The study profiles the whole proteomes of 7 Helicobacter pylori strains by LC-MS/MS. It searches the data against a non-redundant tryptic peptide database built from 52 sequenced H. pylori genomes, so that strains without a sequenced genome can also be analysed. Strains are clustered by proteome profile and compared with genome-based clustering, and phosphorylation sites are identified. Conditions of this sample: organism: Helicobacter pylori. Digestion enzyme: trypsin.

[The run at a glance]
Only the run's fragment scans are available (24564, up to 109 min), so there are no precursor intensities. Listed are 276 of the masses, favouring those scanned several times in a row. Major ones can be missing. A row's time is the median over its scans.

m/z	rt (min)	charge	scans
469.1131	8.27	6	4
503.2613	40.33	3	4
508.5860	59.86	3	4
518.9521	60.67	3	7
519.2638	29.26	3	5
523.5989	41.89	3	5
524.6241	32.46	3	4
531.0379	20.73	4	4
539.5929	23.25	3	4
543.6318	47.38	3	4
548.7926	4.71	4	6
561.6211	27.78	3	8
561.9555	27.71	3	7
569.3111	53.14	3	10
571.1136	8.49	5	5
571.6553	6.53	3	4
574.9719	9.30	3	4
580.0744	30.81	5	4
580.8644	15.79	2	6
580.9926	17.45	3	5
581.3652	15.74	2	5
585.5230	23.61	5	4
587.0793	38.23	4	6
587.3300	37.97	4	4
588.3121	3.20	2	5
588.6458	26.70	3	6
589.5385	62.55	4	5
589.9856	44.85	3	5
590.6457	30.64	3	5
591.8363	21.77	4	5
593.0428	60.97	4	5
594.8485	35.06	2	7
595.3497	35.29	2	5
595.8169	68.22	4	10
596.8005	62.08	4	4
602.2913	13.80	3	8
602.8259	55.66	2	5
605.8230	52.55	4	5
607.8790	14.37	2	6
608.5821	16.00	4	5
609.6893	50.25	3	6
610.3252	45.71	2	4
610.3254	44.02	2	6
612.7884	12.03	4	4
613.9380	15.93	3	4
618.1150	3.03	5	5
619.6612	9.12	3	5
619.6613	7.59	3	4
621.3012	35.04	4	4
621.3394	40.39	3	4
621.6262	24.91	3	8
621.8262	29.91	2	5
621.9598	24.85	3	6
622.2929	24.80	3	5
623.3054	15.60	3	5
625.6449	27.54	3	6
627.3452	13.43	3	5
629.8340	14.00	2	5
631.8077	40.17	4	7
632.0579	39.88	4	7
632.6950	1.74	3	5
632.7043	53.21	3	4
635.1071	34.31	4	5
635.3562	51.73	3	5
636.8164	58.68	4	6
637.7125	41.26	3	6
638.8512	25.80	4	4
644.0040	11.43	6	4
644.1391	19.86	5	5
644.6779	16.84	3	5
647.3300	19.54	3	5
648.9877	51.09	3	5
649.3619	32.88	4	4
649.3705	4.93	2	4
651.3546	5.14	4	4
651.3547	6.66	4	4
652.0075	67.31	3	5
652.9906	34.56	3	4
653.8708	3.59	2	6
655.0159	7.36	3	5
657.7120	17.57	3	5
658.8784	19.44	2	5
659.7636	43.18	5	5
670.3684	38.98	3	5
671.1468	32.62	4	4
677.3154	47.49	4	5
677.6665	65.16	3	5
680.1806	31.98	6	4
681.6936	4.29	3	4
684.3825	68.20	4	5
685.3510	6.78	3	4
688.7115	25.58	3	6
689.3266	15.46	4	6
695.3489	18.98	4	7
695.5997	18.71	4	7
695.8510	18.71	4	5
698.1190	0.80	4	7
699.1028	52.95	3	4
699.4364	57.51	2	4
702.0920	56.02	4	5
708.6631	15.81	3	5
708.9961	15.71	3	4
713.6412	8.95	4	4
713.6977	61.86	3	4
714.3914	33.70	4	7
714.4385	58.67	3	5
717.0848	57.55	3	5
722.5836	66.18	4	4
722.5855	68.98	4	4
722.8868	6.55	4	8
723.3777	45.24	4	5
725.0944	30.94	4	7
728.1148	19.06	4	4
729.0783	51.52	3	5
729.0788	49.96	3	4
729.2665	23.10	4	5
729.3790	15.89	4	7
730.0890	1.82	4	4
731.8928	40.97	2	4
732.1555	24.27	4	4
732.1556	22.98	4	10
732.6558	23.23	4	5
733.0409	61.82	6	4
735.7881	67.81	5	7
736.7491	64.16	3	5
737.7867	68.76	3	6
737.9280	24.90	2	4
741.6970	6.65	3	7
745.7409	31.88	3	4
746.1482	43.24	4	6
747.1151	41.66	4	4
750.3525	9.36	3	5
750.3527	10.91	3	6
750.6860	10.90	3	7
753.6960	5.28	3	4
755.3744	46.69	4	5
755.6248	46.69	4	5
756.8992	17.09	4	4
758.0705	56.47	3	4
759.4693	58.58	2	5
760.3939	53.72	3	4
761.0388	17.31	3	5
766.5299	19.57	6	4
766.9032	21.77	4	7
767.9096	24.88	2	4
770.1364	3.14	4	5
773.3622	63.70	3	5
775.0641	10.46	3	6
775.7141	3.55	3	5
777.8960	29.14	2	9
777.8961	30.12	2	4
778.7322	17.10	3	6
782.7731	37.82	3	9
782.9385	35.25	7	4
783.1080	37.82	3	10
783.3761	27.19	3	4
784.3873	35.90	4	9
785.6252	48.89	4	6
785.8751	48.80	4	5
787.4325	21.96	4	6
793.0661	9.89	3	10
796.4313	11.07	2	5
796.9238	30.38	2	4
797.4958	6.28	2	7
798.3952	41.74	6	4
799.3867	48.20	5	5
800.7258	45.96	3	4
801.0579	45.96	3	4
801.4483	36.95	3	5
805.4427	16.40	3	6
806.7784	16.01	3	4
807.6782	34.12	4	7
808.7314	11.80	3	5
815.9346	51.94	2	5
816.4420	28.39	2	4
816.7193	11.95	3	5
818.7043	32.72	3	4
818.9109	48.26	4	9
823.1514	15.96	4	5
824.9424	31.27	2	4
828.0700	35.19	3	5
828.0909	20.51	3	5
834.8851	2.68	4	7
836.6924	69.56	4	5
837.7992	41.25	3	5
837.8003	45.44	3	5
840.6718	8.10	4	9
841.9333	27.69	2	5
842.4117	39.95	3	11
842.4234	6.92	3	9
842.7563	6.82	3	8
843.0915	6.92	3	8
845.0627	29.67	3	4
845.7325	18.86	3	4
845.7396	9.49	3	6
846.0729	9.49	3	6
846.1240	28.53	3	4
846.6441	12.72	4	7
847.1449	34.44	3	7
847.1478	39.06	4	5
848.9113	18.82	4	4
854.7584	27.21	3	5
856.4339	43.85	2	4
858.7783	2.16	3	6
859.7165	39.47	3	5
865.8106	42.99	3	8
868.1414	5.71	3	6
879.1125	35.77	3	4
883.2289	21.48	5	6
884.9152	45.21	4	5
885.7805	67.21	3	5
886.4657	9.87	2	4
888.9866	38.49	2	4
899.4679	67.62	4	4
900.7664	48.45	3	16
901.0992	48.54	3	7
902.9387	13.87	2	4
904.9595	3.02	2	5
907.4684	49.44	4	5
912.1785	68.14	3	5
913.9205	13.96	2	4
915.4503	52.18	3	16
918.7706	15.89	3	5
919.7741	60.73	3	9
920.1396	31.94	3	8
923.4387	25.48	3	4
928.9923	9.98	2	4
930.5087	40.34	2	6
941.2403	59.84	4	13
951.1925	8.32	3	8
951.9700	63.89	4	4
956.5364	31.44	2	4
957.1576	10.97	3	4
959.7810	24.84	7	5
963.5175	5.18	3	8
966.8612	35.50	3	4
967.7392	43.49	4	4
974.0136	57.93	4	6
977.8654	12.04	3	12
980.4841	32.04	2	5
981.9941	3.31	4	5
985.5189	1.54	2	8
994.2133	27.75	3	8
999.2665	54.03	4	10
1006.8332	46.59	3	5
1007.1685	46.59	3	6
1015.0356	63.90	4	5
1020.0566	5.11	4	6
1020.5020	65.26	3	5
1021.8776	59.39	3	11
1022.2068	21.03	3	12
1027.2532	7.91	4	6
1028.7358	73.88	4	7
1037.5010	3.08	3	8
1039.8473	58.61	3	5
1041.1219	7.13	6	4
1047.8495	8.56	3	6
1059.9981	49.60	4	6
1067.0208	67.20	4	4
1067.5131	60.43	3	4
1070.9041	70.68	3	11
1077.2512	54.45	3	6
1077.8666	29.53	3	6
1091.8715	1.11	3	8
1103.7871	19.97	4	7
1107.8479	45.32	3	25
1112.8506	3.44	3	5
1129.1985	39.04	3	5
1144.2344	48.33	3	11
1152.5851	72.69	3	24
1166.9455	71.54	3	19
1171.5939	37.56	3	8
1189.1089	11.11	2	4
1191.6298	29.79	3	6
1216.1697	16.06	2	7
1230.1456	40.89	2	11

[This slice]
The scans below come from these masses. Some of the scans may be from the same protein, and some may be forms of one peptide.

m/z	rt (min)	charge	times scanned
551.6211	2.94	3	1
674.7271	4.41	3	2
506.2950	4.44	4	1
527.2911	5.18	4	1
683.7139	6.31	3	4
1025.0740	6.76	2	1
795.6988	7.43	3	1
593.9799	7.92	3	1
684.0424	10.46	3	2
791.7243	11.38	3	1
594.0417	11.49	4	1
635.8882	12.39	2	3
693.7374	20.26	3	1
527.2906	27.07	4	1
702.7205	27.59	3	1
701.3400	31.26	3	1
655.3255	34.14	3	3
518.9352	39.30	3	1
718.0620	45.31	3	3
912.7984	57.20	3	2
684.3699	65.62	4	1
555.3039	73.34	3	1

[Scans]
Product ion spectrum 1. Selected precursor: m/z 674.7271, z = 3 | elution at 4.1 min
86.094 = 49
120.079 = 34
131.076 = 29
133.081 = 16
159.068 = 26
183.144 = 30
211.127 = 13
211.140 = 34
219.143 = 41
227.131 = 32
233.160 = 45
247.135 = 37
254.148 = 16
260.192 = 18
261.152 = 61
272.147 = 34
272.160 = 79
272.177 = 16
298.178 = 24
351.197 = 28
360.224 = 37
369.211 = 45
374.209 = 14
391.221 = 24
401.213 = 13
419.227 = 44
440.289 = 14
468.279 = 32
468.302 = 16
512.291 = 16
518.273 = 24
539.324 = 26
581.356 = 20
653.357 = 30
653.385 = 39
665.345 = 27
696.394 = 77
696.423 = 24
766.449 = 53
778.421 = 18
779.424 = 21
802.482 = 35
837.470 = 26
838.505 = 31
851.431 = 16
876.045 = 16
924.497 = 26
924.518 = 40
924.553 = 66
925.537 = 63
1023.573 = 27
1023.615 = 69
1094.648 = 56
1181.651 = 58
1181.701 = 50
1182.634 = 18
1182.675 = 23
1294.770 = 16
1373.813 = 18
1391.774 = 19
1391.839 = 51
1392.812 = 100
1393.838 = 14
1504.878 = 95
Match: SALFVLPLSAVSALNAHALK
Estimated confidence: very strong
Not ruled out: n/a
From: a variant or close relative of GTPase Obg (obg, O25074)
Peak labels: [(1504.88, "y15"), (272.16, "b3"), (696.39, "y14(2+)"), (1023.62, "y10"), (1181.65, "y12"), (1094.65, "y11"), (766.45, "y7"), (86.09, "imm(L/I)"), (369.21, "int(PLSA)"), (419.23, "b4"), (924.52, "y9"), (653.39, "y6"), (360.22, "int(LFV)"), (802.48, "y16(2+)"), (120.08, "imm(F)"), (468.28, "int(PLSAV)"), (539.32, "y5"), (837.47, "b17-H2O(2+)"), (1391.77, "y14"), (1373.81, "y14-H2O"), (260.19, "y2"), (254.15, "b3-H2O"), (512.29, "y10(2+)"), (1294.77, "y13"), (401.21, "b4-H2O")]

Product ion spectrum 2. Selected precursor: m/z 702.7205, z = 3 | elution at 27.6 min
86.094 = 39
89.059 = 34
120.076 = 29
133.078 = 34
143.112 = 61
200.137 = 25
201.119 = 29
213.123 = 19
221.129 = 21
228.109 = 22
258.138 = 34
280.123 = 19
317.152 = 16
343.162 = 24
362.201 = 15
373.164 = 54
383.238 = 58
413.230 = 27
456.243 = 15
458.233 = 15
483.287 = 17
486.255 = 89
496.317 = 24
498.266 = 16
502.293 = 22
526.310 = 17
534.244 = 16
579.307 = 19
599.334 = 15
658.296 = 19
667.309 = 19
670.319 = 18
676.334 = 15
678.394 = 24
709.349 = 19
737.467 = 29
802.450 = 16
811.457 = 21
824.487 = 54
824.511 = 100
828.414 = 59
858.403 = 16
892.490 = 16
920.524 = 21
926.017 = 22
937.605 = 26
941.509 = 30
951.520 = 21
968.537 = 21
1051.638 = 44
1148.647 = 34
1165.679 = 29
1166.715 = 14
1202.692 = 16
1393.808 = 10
Match: [+57.0215]-ISDILNDINNISLQLHVK
Estimated confidence: strong
Not ruled out: n/a
From: a variant or close relative of Serine hydroxymethyltransferase (glyA, P56089)
Peak labels: [(486.26, "b4"), (828.41, "b7"), (383.24, "y3"), (373.16, "b3"), (824.49, "y7"), (1051.64, "y9"), (86.09, "imm(L/I)"), (1148.65, "y10-NH3"), (941.51, "b8"), (737.47, "y6"), (1165.68, "y10"), (343.16, "int(LND)"), (496.32, "y4"), (968.54, "y17(2+)"), (526.31, "y9(2+)"), (802.45, "y14-NH3(2+)"), (456.24, "int(DILN)"), (599.33, "b5")]

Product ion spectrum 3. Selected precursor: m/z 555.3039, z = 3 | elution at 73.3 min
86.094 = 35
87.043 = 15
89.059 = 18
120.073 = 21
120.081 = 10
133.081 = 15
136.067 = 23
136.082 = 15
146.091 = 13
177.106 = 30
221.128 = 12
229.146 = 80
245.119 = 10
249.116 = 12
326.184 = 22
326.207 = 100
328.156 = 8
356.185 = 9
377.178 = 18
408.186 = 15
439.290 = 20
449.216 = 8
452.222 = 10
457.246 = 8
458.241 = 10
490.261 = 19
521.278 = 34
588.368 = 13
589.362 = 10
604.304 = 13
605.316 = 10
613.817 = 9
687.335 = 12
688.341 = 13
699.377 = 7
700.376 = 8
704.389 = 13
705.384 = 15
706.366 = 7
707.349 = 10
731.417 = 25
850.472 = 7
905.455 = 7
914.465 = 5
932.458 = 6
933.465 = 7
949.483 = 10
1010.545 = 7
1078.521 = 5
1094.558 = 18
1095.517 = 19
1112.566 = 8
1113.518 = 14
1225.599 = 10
Match: FTQLNTPFYILPPI
Estimated confidence: strong
Not ruled out: n/a
From: tRNA threonylcarbamoyladenosine biosynthesis protein TsaB (HGK51_02020, A0ABD7CC95)
Peak labels: [(326.21, "y3"), (86.09, "imm(L/I)"), (439.29, "y4"), (490.26, "b4"), (1095.52, "b9-NH3"), (377.18, "b3"), (688.34, "b6-NH3"), (604.30, "b5"), (221.13, "a2"), (687.34, "b6-H2O"), (1225.60, "b10"), (120.08, "imm(F)"), (949.48, "b8"), (932.46, "b8-NH3")]

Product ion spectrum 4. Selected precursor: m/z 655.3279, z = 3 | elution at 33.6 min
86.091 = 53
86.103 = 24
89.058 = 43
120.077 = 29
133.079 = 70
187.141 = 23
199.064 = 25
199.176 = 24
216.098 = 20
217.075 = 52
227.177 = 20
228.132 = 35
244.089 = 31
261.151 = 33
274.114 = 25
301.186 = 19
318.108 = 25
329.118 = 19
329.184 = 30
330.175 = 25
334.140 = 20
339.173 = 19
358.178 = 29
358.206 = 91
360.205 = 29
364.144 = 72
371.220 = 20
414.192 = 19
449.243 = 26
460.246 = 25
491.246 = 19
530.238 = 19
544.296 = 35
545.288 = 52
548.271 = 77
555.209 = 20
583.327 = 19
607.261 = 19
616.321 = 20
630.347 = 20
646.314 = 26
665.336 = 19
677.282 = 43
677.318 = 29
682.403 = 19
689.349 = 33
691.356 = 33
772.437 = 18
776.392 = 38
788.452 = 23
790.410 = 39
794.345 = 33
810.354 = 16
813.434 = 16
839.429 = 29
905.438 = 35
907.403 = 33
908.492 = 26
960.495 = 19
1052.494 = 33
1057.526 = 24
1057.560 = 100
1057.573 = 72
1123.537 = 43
Match: SEFLMADIPGIIEGASEGK
Estimated confidence: strong
Not ruled out: n/a
From: a variant or close relative of GTPase Obg (obg, O25074)
Peak labels: [(1057.56, "y11"), (548.27, "y6"), (364.14, "b3"), (790.41, "y8"), (794.35, "b7"), (677.32, "y7"), (491.25, "y5"), (960.50, "y10")]

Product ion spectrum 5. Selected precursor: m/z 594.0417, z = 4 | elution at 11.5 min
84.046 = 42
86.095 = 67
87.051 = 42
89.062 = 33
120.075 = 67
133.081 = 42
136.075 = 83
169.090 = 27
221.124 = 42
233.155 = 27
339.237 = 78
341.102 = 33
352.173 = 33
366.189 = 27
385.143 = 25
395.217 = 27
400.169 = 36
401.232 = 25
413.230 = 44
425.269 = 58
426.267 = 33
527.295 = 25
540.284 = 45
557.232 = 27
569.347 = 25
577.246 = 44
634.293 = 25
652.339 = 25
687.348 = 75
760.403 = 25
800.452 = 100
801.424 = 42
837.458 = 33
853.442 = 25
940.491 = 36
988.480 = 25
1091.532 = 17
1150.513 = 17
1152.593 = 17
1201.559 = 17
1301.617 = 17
Match: LGPVYTDQNYAGFFIFDHLR
Estimated confidence: strong
Not ruled out: n/a
From: TonB-dependent receptor family protein (F7218_07865, A0A7K1P211)
Peak labels: [(800.45, "y6"), (136.08, "imm(Y)"), (687.35, "y5"), (86.10, "imm(L/I)"), (425.27, "y3"), (540.28, "y4"), (84.05, "imm(Q-NH3)"), (988.48, "b9"), (1091.53, "b19-NH3(2+)")]

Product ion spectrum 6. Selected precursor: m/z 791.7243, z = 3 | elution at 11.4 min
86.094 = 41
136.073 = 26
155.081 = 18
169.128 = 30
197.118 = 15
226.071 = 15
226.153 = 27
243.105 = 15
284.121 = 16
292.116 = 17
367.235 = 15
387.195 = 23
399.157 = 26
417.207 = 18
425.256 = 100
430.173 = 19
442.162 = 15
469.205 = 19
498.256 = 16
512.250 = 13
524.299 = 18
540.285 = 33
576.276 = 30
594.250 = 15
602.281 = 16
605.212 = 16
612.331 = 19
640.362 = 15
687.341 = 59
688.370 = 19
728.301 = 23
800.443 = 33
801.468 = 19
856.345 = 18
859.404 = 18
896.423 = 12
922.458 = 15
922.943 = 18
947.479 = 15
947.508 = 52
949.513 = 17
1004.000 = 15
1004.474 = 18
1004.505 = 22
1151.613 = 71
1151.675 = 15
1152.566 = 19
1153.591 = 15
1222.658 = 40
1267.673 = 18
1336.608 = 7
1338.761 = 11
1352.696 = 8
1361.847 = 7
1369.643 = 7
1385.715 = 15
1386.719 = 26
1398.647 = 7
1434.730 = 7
Match: LGPVYTDQNYAGFFIFDHLR
Estimated confidence: strong
Not ruled out: n/a
From: TonB-dependent receptor family protein (F7218_07865, A0A7K1P211)
Peak labels: [(425.26, "y3"), (1151.61, "y9"), (947.51, "y7"), (86.09, "imm(L/I)"), (1222.66, "y10"), (540.29, "y4"), (800.44, "y6"), (136.07, "imm(Y)"), (367.24, "b4"), (922.46, "y15(2+)"), (1385.72, "y11")]

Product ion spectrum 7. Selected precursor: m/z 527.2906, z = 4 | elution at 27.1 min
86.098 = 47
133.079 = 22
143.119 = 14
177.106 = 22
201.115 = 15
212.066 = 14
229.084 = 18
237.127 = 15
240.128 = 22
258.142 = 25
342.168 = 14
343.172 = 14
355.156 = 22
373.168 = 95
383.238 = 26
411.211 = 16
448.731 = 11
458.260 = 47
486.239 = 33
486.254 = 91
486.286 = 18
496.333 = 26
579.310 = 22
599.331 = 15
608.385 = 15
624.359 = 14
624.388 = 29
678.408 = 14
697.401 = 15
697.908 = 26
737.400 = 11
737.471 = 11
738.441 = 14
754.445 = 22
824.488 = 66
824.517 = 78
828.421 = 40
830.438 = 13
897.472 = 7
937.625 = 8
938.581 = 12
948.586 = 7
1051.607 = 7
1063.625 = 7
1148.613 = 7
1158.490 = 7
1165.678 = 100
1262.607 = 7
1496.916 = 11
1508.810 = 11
Same neutral mass as scan 2, in a different charge state. Recurring here: that scan's b3, b4, b5, b7, y3, y6, y7 and y10.
Match: [+57.0215]-ISDILNDINNISLQLHVK
Estimated confidence: moderate
Not ruled out: n/a
From: a variant or close relative of Serine hydroxymethyltransferase (glyA, P56089), if the peptide is right
Peak labels: [(1165.68, "y10"), (373.17, "b3"), (486.25, "b4"), (824.49, "y7"), (86.10, "imm(L/I)"), (458.26, "a4"), (828.42, "b7"), (624.39, "y5"), (383.24, "y3"), (496.33, "y4"), (258.14, "b2"), (355.16, "b3-H2O"), (697.40, "y12(2+)"), (599.33, "b5"), (143.12, "a1"), (737.47, "y6"), (1051.61, "y9")]

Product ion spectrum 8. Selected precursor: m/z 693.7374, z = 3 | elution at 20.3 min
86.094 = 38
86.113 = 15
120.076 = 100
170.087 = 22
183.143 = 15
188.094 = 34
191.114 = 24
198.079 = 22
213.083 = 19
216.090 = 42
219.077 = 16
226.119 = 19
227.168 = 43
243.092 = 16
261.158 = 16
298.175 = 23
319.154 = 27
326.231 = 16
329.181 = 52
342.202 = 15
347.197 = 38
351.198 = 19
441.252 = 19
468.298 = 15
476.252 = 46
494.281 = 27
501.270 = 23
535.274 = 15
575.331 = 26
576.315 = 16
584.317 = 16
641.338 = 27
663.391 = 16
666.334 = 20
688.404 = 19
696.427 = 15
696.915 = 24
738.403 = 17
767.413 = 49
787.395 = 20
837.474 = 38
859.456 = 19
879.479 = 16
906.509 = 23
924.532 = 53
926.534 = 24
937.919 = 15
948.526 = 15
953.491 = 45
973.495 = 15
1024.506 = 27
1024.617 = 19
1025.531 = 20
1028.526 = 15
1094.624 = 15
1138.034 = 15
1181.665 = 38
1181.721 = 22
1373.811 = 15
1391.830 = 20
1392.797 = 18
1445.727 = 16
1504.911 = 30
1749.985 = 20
Match: [+57.0215]-SALFVLPLSAVSALNAHALK
Estimated confidence: very weak
Not ruled out: n/a
From: a variant or close relative of GTPase Obg (obg, O25074), if the peptide is right
Peak labels: [(924.53, "y9"), (329.18, "b3"), (476.25, "b4"), (86.09, "imm(L/I)"), (1181.67, "y12"), (1504.91, "y15"), (906.51, "y9-H2O"), (298.18, "int(PLS)"), (688.40, "b6"), (468.30, "y4"), (1373.81, "y14-H2O"), (1094.62, "y11")]

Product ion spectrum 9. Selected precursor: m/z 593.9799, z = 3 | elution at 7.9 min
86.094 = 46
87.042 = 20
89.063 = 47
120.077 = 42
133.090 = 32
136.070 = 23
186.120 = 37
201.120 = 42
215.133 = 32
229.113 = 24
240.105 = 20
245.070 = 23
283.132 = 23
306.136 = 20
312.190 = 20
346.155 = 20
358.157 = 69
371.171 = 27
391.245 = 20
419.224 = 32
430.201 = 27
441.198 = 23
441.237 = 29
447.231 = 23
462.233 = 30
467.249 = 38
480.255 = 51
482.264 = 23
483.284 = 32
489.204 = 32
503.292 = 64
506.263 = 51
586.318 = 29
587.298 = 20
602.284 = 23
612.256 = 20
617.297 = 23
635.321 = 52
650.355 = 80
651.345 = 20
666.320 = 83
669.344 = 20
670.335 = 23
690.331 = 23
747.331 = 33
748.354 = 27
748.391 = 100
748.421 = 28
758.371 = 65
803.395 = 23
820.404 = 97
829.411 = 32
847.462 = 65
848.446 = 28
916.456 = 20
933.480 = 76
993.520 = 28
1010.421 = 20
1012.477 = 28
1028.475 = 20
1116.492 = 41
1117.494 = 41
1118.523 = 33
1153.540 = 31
Match: [+57.0215]-FNKPFELVLEDMLK
Estimated confidence: very weak
Not ruled out: FNK[+57.0215]PFELVLEDMLK, very weak
The site of the modification is ambiguous.
From: Aminodeoxyfutalosine synthase (mqnE, A0AAE7TSM8), if the peptide is right
Peak labels (best match): [(748.39, "y6"), (820.40, "b6"), (933.48, "b7"), (847.46, "y7"), (506.26, "y4"), (86.09, "imm(L/I)"), (467.25, "b7(2+)"), (489.20, "int(LEDM)"), (430.20, "b3-NH3"), (447.23, "b3"), (617.30, "y5-H2O"), (391.25, "y3"), (916.46, "b7-NH3")]

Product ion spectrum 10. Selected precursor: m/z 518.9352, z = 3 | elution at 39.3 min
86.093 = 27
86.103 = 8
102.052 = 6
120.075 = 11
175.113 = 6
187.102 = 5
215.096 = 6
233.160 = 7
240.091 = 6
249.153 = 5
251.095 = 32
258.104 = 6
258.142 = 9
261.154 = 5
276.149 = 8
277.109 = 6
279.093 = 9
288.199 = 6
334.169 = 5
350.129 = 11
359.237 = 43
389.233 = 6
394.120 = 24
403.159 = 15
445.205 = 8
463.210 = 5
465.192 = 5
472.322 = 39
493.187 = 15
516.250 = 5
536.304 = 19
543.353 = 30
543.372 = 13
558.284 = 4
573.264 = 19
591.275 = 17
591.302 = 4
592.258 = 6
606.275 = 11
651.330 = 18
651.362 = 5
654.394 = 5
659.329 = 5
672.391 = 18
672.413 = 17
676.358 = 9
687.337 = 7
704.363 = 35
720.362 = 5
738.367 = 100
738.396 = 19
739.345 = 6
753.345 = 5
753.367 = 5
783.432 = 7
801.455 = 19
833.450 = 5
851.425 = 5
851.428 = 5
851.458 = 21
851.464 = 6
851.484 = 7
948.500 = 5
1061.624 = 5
Match: EQYLGLLSDFLEK
Estimated confidence: very strong
Not ruled out: n/a
From: 3'-5' exonuclease (HGK51_03360, A0ABD7CCB3)
Peak labels: [(738.37, "y6"), (704.36, "b6"), (86.09, "imm(L/I)"), (851.46, "y7"), (573.26, "b5-H2O"), (536.30, "y4"), (651.33, "y5"), (591.28, "b5"), (403.16, "b3-H2O"), (258.14, "y2-H2O"), (676.36, "a6"), (276.15, "y2"), (687.34, "b6-NH3"), (389.23, "y3"), (258.10, "b2"), (516.25, "b4-H2O"), (720.36, "y6-H2O"), (833.45, "y7-H2O")]
Probably mixed in: DYDVLFEEAIALR, charge 3, m/z 518.60; its peaks: y2 288.20, y3 359.24, b3 394.12, y4 472.32, b4 493.19, b5 606.28, b6 753.35

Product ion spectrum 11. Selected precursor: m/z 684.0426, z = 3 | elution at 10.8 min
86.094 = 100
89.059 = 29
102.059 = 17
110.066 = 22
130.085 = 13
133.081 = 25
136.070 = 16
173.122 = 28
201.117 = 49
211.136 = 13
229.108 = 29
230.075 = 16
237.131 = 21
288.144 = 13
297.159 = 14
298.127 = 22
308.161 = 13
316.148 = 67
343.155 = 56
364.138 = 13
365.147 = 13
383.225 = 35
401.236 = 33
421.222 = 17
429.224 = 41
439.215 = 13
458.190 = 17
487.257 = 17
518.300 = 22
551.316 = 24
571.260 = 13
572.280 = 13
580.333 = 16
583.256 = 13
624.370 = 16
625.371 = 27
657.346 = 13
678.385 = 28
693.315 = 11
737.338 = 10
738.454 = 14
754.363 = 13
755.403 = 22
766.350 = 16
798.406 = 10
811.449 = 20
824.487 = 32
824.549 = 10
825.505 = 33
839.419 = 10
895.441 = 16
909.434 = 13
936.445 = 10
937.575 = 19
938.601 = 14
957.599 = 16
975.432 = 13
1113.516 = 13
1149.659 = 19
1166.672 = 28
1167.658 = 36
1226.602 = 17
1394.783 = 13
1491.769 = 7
Match: ISDILNDINN[+0.9840]ISLQLHVK
Estimated confidence: very weak
Not ruled out: ISDILNDIN[+0.9840]NISLQLHVK, very weak; ISDILN[+0.9840]DINNISLQLHVK, very weak
The site of the modification is ambiguous.
From: a variant or close relative of Serine hydroxymethyltransferase (glyA, P56089), if the peptide is right
Peak labels (best match): [(86.09, "imm(L/I)"), (316.15, "b3"), (429.22, "b4"), (401.24, "a4"), (824.49, "y7"), (1166.67, "y10"), (518.30, "y9-NH3(2+)"), (811.45, "y14(2+)"), (937.58, "y8"), (1226.60, "b11"), (624.37, "y5"), (130.09, "y1-NH3"), (1113.52, "b10"), (1394.78, "y12"), (754.36, "b7-NH3"), (1491.77, "y13-NH3")]

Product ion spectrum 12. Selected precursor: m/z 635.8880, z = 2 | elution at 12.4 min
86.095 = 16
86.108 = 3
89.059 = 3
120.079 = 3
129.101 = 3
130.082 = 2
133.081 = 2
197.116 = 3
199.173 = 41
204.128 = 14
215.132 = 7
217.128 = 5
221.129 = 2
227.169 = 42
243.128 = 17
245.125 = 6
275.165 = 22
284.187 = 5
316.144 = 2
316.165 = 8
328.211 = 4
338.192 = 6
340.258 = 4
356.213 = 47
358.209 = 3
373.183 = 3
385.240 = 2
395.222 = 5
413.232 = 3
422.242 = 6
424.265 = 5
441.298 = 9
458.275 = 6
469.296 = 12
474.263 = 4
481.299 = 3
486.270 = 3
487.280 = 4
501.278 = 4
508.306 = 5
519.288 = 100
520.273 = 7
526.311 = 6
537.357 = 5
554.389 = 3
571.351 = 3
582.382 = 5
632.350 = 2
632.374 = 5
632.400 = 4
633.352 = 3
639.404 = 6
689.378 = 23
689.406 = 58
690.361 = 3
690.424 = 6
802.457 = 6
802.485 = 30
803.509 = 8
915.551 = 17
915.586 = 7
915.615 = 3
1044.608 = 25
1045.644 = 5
Match: unassigned

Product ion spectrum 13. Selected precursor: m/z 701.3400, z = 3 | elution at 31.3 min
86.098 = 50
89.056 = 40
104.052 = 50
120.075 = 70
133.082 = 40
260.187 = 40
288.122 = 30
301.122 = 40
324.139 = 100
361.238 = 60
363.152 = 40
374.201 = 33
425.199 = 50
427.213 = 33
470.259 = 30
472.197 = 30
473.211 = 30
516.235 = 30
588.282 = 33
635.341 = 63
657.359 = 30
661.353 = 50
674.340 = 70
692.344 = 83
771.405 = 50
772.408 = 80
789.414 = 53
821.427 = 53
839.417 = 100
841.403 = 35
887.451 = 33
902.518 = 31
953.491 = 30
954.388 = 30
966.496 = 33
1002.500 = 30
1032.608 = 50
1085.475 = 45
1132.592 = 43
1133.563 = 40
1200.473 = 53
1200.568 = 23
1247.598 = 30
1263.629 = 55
Match: HWTPIGFMDDIQNWTLK
Estimated confidence: very strong
Not ruled out: n/a
From: Zinc protease PqqE (pqqE, O25656)
Peak labels: [(839.42, "b7"), (692.34, "b6"), (772.41, "y6-NH3"), (674.34, "b6-H2O"), (635.34, "b5"), (361.24, "y3"), (1263.63, "y10"), (789.41, "y6"), (86.10, "imm(L/I)"), (771.41, "y6-H2O"), (104.05, "imm(M)"), (425.20, "b3"), (1085.48, "b9"), (902.52, "y7")]

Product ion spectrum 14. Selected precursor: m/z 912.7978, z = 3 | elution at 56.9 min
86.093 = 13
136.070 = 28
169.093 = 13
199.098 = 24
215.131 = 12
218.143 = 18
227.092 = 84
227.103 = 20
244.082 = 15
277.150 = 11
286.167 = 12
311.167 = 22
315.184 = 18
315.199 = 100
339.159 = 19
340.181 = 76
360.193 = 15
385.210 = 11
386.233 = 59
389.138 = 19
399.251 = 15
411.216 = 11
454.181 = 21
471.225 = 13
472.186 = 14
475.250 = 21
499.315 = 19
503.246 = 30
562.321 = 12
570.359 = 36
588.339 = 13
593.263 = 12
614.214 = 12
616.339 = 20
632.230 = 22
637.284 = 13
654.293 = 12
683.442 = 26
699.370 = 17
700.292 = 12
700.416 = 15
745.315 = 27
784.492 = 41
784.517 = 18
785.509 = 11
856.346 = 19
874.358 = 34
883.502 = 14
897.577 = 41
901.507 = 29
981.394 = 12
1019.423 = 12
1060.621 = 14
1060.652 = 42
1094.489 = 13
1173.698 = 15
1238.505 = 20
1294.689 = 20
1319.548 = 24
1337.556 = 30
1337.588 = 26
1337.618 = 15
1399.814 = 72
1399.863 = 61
Match: ENIDC[+57.0215]IEYSNVPEIYITLALAPAK
Estimated confidence: very strong
Not ruled out: n/a
From: Transcription termination/antitermination protein NusA (nusA, P55977)
Peak labels: [(315.20, "y3"), (1399.81, "y13"), (386.23, "y4"), (1060.65, "y10"), (897.58, "y9"), (784.49, "y8"), (570.36, "y6"), (874.36, "b7"), (1337.56, "b11"), (503.25, "int(PEIY)"), (745.32, "b6"), (683.44, "y7"), (1319.55, "b11-H2O"), (632.23, "b5"), (227.10, "int(PE)"), (1238.51, "b10"), (856.35, "b7-H2O"), (499.32, "y5"), (700.42, "y13(2+)"), (614.21, "b5-H2O"), (1019.42, "b8-H2O")]

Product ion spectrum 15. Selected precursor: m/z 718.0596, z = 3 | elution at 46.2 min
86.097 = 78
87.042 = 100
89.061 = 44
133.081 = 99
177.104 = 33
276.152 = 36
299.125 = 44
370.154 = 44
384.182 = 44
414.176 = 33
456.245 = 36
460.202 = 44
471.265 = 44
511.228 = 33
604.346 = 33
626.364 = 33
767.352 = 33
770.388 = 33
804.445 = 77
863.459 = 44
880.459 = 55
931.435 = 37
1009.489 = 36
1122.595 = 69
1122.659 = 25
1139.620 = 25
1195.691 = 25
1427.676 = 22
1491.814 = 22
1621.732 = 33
Match: SVHSNIELLELLSLAGSIEK
Estimated confidence: strong
Not ruled out: n/a
From: Copper-transporting ATPase (copA, Q59467)
Peak labels: [(86.10, "imm(L/I)"), (804.45, "y8"), (1122.60, "b10"), (880.46, "b8"), (384.18, "b7(2+)"), (276.15, "y2")]

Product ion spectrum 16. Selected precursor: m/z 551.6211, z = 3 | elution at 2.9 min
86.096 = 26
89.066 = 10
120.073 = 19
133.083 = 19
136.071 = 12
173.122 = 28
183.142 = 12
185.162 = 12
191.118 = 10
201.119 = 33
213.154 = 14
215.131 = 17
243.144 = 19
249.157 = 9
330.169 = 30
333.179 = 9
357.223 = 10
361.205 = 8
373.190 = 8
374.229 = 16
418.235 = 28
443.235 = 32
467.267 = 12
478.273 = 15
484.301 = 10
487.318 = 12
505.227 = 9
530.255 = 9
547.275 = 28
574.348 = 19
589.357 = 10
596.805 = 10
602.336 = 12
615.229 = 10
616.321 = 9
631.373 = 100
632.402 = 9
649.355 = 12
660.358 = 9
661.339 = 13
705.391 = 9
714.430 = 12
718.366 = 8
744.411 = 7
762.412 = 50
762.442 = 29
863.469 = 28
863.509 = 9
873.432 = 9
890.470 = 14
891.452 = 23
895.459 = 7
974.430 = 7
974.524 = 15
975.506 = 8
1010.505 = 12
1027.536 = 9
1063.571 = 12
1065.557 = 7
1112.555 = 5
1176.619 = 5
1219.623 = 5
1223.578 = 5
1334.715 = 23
Match: SLELFAETMGSLNLK
Estimated confidence: strong
Not ruled out: n/a
From: Zinc protease PqqE (pqqE, O25656)
Peak labels: [(631.37, "y6"), (762.41, "y7"), (201.12, "b2"), (330.17, "b3"), (863.47, "y8"), (86.10, "imm(L/I)"), (891.45, "b8"), (574.35, "y5"), (661.34, "b6"), (487.32, "y4"), (596.81, "y11-H2O(2+)"), (873.43, "b8-H2O"), (373.19, "y7-NH3(2+)"), (718.37, "y13-NH3(2+)"), (744.41, "y7-H2O")]

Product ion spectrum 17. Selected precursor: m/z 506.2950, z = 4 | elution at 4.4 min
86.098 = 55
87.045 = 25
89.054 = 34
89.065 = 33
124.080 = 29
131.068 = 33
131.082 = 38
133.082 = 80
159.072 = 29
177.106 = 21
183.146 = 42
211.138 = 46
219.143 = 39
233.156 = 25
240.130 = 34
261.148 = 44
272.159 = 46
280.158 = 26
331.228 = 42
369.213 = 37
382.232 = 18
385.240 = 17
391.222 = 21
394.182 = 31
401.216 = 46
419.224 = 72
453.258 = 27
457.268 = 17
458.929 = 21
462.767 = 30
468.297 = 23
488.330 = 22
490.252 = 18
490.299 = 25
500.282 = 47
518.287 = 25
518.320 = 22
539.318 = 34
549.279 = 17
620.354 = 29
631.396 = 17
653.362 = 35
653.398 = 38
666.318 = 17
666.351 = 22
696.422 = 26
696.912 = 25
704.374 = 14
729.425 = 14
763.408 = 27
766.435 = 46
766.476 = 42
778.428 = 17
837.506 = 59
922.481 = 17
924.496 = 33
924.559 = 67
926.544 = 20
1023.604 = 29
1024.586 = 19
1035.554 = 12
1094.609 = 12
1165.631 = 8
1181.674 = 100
The same neutral mass as scan 1, in a different charge state and at about the same time. Shared peaks include scan 1's b3, b4, y10 and y12.
Match: SALFVLPLSAVSALNAHALK
Estimated confidence: very strong
Not ruled out: n/a
From: a variant or close relative of GTPase Obg (obg, O25074)
Peak labels: [(1181.67, "y12"), (419.22, "b4"), (837.51, "y8"), (86.10, "imm(L/I)"), (500.28, "b5-H2O"), (272.16, "b3"), (401.22, "b4-H2O"), (331.23, "y3"), (131.08, "a2"), (369.21, "int(PLSA)"), (653.36, "y6"), (394.18, "int(NAHA)"), (462.77, "y9(2+)"), (1023.60, "y10"), (490.30, "a5"), (518.29, "b5"), (468.30, "y4")]

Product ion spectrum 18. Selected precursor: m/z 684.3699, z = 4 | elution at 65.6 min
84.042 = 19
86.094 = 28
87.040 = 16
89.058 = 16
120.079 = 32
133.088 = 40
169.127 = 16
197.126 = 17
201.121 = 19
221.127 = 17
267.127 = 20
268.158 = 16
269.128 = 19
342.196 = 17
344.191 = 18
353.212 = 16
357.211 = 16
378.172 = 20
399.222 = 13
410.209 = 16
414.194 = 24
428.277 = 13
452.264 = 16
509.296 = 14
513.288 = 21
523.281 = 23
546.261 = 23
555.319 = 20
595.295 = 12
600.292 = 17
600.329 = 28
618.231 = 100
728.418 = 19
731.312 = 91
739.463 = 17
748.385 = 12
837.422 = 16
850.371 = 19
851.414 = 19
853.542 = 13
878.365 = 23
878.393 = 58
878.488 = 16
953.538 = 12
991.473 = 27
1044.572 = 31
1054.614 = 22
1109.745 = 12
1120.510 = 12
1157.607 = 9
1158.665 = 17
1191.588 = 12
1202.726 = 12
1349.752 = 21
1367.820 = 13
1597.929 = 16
Match: REGC[+57.0215]DLFIKAPVFFTTIALGHTIK
Estimated confidence: strong
Not ruled out: n/a
From: a variant or close relative of Chaperone protein DnaJ (dnaJ, A0A1Q2PQG5)
Peak labels: [(618.23, "b5"), (731.31, "b6"), (878.39, "b7"), (120.08, "imm(F)"), (86.09, "imm(L/I)"), (991.47, "b8"), (1054.61, "y10"), (555.32, "y5"), (269.13, "b2-NH3"), (1597.93, "y15-H2O")]

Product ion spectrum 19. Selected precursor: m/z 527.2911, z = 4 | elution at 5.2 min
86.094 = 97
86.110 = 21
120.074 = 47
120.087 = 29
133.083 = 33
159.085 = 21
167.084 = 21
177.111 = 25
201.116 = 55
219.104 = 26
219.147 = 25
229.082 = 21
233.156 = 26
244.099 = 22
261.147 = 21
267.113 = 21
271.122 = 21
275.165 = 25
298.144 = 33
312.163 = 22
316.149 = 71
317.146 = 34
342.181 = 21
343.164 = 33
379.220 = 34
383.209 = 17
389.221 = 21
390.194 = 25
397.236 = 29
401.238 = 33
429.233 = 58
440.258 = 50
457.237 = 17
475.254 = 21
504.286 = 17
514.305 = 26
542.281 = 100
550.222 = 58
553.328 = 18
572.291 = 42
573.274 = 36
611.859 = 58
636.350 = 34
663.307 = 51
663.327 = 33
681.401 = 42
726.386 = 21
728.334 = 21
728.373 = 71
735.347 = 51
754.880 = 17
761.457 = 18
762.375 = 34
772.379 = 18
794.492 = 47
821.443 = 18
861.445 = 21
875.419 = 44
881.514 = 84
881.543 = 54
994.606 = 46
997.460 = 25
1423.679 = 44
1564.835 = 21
Match: ISDILNDINNISLQLH[+57.0215]VK
Estimated confidence: weak
Not ruled out: ISDILNDINNISLQLHVK[+57.0215], very weak
The site of the modification is ambiguous.
From: a variant or close relative of Serine hydroxymethyltransferase (glyA, P56089), if the peptide is right
Peak labels (best match): [(86.09, "imm(L/I)"), (881.51, "y7"), (316.15, "b3"), (429.23, "b4"), (440.26, "y3"), (794.49, "y6"), (994.61, "y8"), (681.40, "y5"), (298.14, "b3-H2O"), (401.24, "a4"), (1564.84, "y13")]

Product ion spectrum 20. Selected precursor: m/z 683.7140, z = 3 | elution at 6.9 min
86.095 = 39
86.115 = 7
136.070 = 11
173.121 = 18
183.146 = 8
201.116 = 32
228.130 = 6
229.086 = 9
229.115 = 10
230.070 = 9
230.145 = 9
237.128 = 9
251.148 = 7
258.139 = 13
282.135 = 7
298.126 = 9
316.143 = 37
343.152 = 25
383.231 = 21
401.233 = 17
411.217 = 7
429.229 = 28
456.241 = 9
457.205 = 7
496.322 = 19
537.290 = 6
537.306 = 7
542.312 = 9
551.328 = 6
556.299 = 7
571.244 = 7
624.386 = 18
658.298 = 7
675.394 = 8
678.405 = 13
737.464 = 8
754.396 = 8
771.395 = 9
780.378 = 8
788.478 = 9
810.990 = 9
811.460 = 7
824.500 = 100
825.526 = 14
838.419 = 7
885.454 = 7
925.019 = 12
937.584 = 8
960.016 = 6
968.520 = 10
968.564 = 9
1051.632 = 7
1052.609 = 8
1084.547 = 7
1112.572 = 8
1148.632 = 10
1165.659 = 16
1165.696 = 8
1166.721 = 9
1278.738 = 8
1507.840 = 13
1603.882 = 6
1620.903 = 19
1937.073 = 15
Relative to scan 2, the neutral mass is about 57.02 Da lighter. Recurring here: that scan's y4, y6, y7, y9, y10 and y17(2+). Moved by the same mass: that scan's b4 to 429.23, b5 to 542.31, b7 to 771.40.
Match: ISDILNDINNISLQLHVK
Estimated confidence: very strong
Not ruled out: n/a
From: a variant or close relative of Serine hydroxymethyltransferase (glyA, P56089)
Peak labels: [(824.50, "y7"), (86.10, "imm(L/I)"), (429.23, "b4"), (496.32, "y4"), (1620.90, "y14"), (624.39, "y5"), (1165.66, "y10"), (1507.84, "y13"), (925.02, "y16(2+)"), (1148.63, "y10-NH3"), (968.52, "y17(2+)"), (542.31, "b5"), (771.40, "b7"), (737.46, "y6"), (1112.57, "b10"), (1278.74, "y11"), (937.58, "y8"), (457.21, "int(NDIN)"), (1051.63, "y9"), (251.15, "int(LH)"), (411.22, "b4-H2O"), (960.02, "y17-NH3(2+)"), (1603.88, "y14-NH3")]

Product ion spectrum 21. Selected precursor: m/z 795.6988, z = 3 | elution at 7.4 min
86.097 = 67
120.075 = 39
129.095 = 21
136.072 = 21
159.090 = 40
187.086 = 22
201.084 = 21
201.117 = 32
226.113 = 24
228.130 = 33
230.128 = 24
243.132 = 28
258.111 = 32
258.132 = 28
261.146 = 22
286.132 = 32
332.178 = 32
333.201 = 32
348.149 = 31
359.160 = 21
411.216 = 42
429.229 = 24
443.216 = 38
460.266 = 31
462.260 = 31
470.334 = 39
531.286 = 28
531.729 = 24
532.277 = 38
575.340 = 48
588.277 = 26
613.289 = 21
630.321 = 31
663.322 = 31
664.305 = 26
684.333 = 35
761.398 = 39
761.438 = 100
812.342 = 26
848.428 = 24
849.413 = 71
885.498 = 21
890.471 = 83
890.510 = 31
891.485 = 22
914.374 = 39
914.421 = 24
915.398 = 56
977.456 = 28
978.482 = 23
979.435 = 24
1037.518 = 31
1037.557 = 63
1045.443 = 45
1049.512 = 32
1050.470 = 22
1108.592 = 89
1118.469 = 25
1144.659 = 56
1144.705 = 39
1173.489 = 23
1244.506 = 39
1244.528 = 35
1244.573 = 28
Match: no reliable match

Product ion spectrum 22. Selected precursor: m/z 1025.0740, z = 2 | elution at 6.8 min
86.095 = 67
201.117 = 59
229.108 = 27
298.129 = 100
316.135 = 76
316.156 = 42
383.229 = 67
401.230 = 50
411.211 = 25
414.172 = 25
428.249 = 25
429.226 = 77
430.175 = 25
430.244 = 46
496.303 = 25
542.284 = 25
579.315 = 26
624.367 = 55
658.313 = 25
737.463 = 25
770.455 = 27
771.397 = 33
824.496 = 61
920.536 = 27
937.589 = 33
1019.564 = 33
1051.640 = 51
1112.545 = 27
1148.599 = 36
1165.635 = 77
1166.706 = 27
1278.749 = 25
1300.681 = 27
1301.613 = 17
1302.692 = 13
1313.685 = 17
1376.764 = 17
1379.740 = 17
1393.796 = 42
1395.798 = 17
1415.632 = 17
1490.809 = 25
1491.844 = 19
The same neutral mass as scan 20, in a different charge state and at about the same time. Recurring here: that scan's b4, b7, y6, y7, y8, y9 and y11.
Match: ISDILNDINNISLQLHVK
Estimated confidence: strong
Not ruled out: n/a
From: a variant or close relative of Serine hydroxymethyltransferase (glyA, P56089)
Peak labels: [(429.23, "b4"), (86.10, "imm(L/I)"), (824.50, "y7"), (1051.64, "y9"), (1393.80, "y12"), (316.16, "b3"), (771.40, "b7"), (937.59, "y8"), (1112.55, "b10"), (737.46, "y6"), (1278.75, "y11"), (428.25, "int(NISL)"), (1490.81, "y13-NH3"), (1376.76, "y12-NH3")]

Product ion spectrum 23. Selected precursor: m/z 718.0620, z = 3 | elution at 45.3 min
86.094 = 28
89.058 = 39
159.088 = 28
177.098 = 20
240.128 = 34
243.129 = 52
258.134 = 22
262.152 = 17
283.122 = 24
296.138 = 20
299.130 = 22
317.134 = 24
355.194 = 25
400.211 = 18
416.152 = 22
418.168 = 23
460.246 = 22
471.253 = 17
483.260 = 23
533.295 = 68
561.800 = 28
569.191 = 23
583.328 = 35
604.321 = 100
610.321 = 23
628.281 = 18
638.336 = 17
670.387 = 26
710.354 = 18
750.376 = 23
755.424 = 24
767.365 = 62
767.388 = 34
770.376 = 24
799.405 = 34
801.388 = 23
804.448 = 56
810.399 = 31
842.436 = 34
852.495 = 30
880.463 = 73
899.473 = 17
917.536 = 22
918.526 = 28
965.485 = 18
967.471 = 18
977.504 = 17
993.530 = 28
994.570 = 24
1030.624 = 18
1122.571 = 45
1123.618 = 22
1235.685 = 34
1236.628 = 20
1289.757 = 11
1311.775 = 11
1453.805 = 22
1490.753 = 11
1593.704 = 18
Same precursor as scan 15. The peaks in common include that scan's b8, b10 and y8.
Match: SVHSNIELLELLSLAGSIEK
Estimated confidence: strong
Not ruled out: n/a
From: Copper-transporting ATPase (copA, Q59467)
Peak labels: [(604.32, "y6"), (880.46, "b8"), (533.30, "y5"), (767.37, "b7"), (804.45, "y8"), (1122.57, "b10"), (1235.69, "b11"), (993.53, "b9"), (86.09, "imm(L/I)"), (561.80, "b10(2+)"), (917.54, "y9"), (1030.62, "y10"), (638.34, "b6")]

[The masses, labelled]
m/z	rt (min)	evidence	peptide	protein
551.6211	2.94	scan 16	SLELFAETMGSLNLK	pqqE
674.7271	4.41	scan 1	SALFVLPLSAVSALNAHALK	a variant or close relative of obg
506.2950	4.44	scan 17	SALFVLPLSAVSALNAHALK	a variant or close relative of obg
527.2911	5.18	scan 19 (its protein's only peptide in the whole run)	ISDILNDINNISLQLH[+57.0215]VK (uncertain)	a variant or close relative of glyA, if the peptide is right (rests on one peptide)
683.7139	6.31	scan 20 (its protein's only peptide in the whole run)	ISDILNDINNISLQLHVK	a variant or close relative of glyA (rests on one peptide)
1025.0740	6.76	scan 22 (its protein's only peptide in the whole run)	ISDILNDINNISLQLHVK	a variant or close relative of glyA (rests on one peptide)
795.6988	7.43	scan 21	not assigned	-
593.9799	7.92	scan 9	[+57.0215]-FNKPFELVLEDMLK (only a guess)	mqnE, if the peptide is right
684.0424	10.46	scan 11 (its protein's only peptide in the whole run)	ISDILNDINN[+0.9840]ISLQLHVK (only a guess)	a variant or close relative of glyA, if the peptide is right (rests on one peptide)
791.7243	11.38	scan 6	LGPVYTDQNYAGFFIFDHLR	TonB-dependent receptor family protein (A0A7K1P211)
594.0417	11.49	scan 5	LGPVYTDQNYAGFFIFDHLR	TonB-dependent receptor family protein (A0A7K1P211)
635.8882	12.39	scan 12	not assigned	-
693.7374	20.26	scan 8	[+57.0215]-SALFVLPLSAVSALNAHALK (only a guess)	a variant or close relative of obg, if the peptide is right
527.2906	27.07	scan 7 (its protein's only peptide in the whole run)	[+57.0215]-ISDILNDINNISLQLHVK (uncertain)	a variant or close relative of glyA, if the peptide is right (rests on one peptide)
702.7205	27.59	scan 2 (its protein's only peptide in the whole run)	[+57.0215]-ISDILNDINNISLQLHVK	a variant or close relative of glyA (rests on one peptide)
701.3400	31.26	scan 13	HWTPIGFMDDIQNWTLK	pqqE
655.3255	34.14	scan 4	SEFLMADIPGIIEGASEGK	a variant or close relative of obg
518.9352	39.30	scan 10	EQYLGLLSDFLEK	3'-5' exonuclease (A0ABD7CCB3)
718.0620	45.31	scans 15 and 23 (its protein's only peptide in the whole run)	SVHSNIELLELLSLAGSIEK	copA (rests on one peptide)
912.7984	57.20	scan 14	ENIDC[+57.0215]IEYSNVPEIYITLALAPAK	nusA
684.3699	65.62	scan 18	REGC[+57.0215]DLFIKAPVFFTTIALGHTIK	a variant or close relative of dnaJ
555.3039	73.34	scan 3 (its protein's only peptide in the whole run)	FTQLNTPFYILPPI	tRNA threonylcarbamoyladenosine biosynthesis protein TsaB (A0ABD7CC95) (rests on one peptide)

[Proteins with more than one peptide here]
- Scans 1, 4 and 17: 2 peptides of GTPase Obg (obg, O25074) or of its close relatives. Scan 8 may belong here too.
- Scans 13 and 16: 2 peptides of Zinc protease PqqE (pqqE, O25656). These scans cover residues 130-144 and 186-202 of its 444 residues.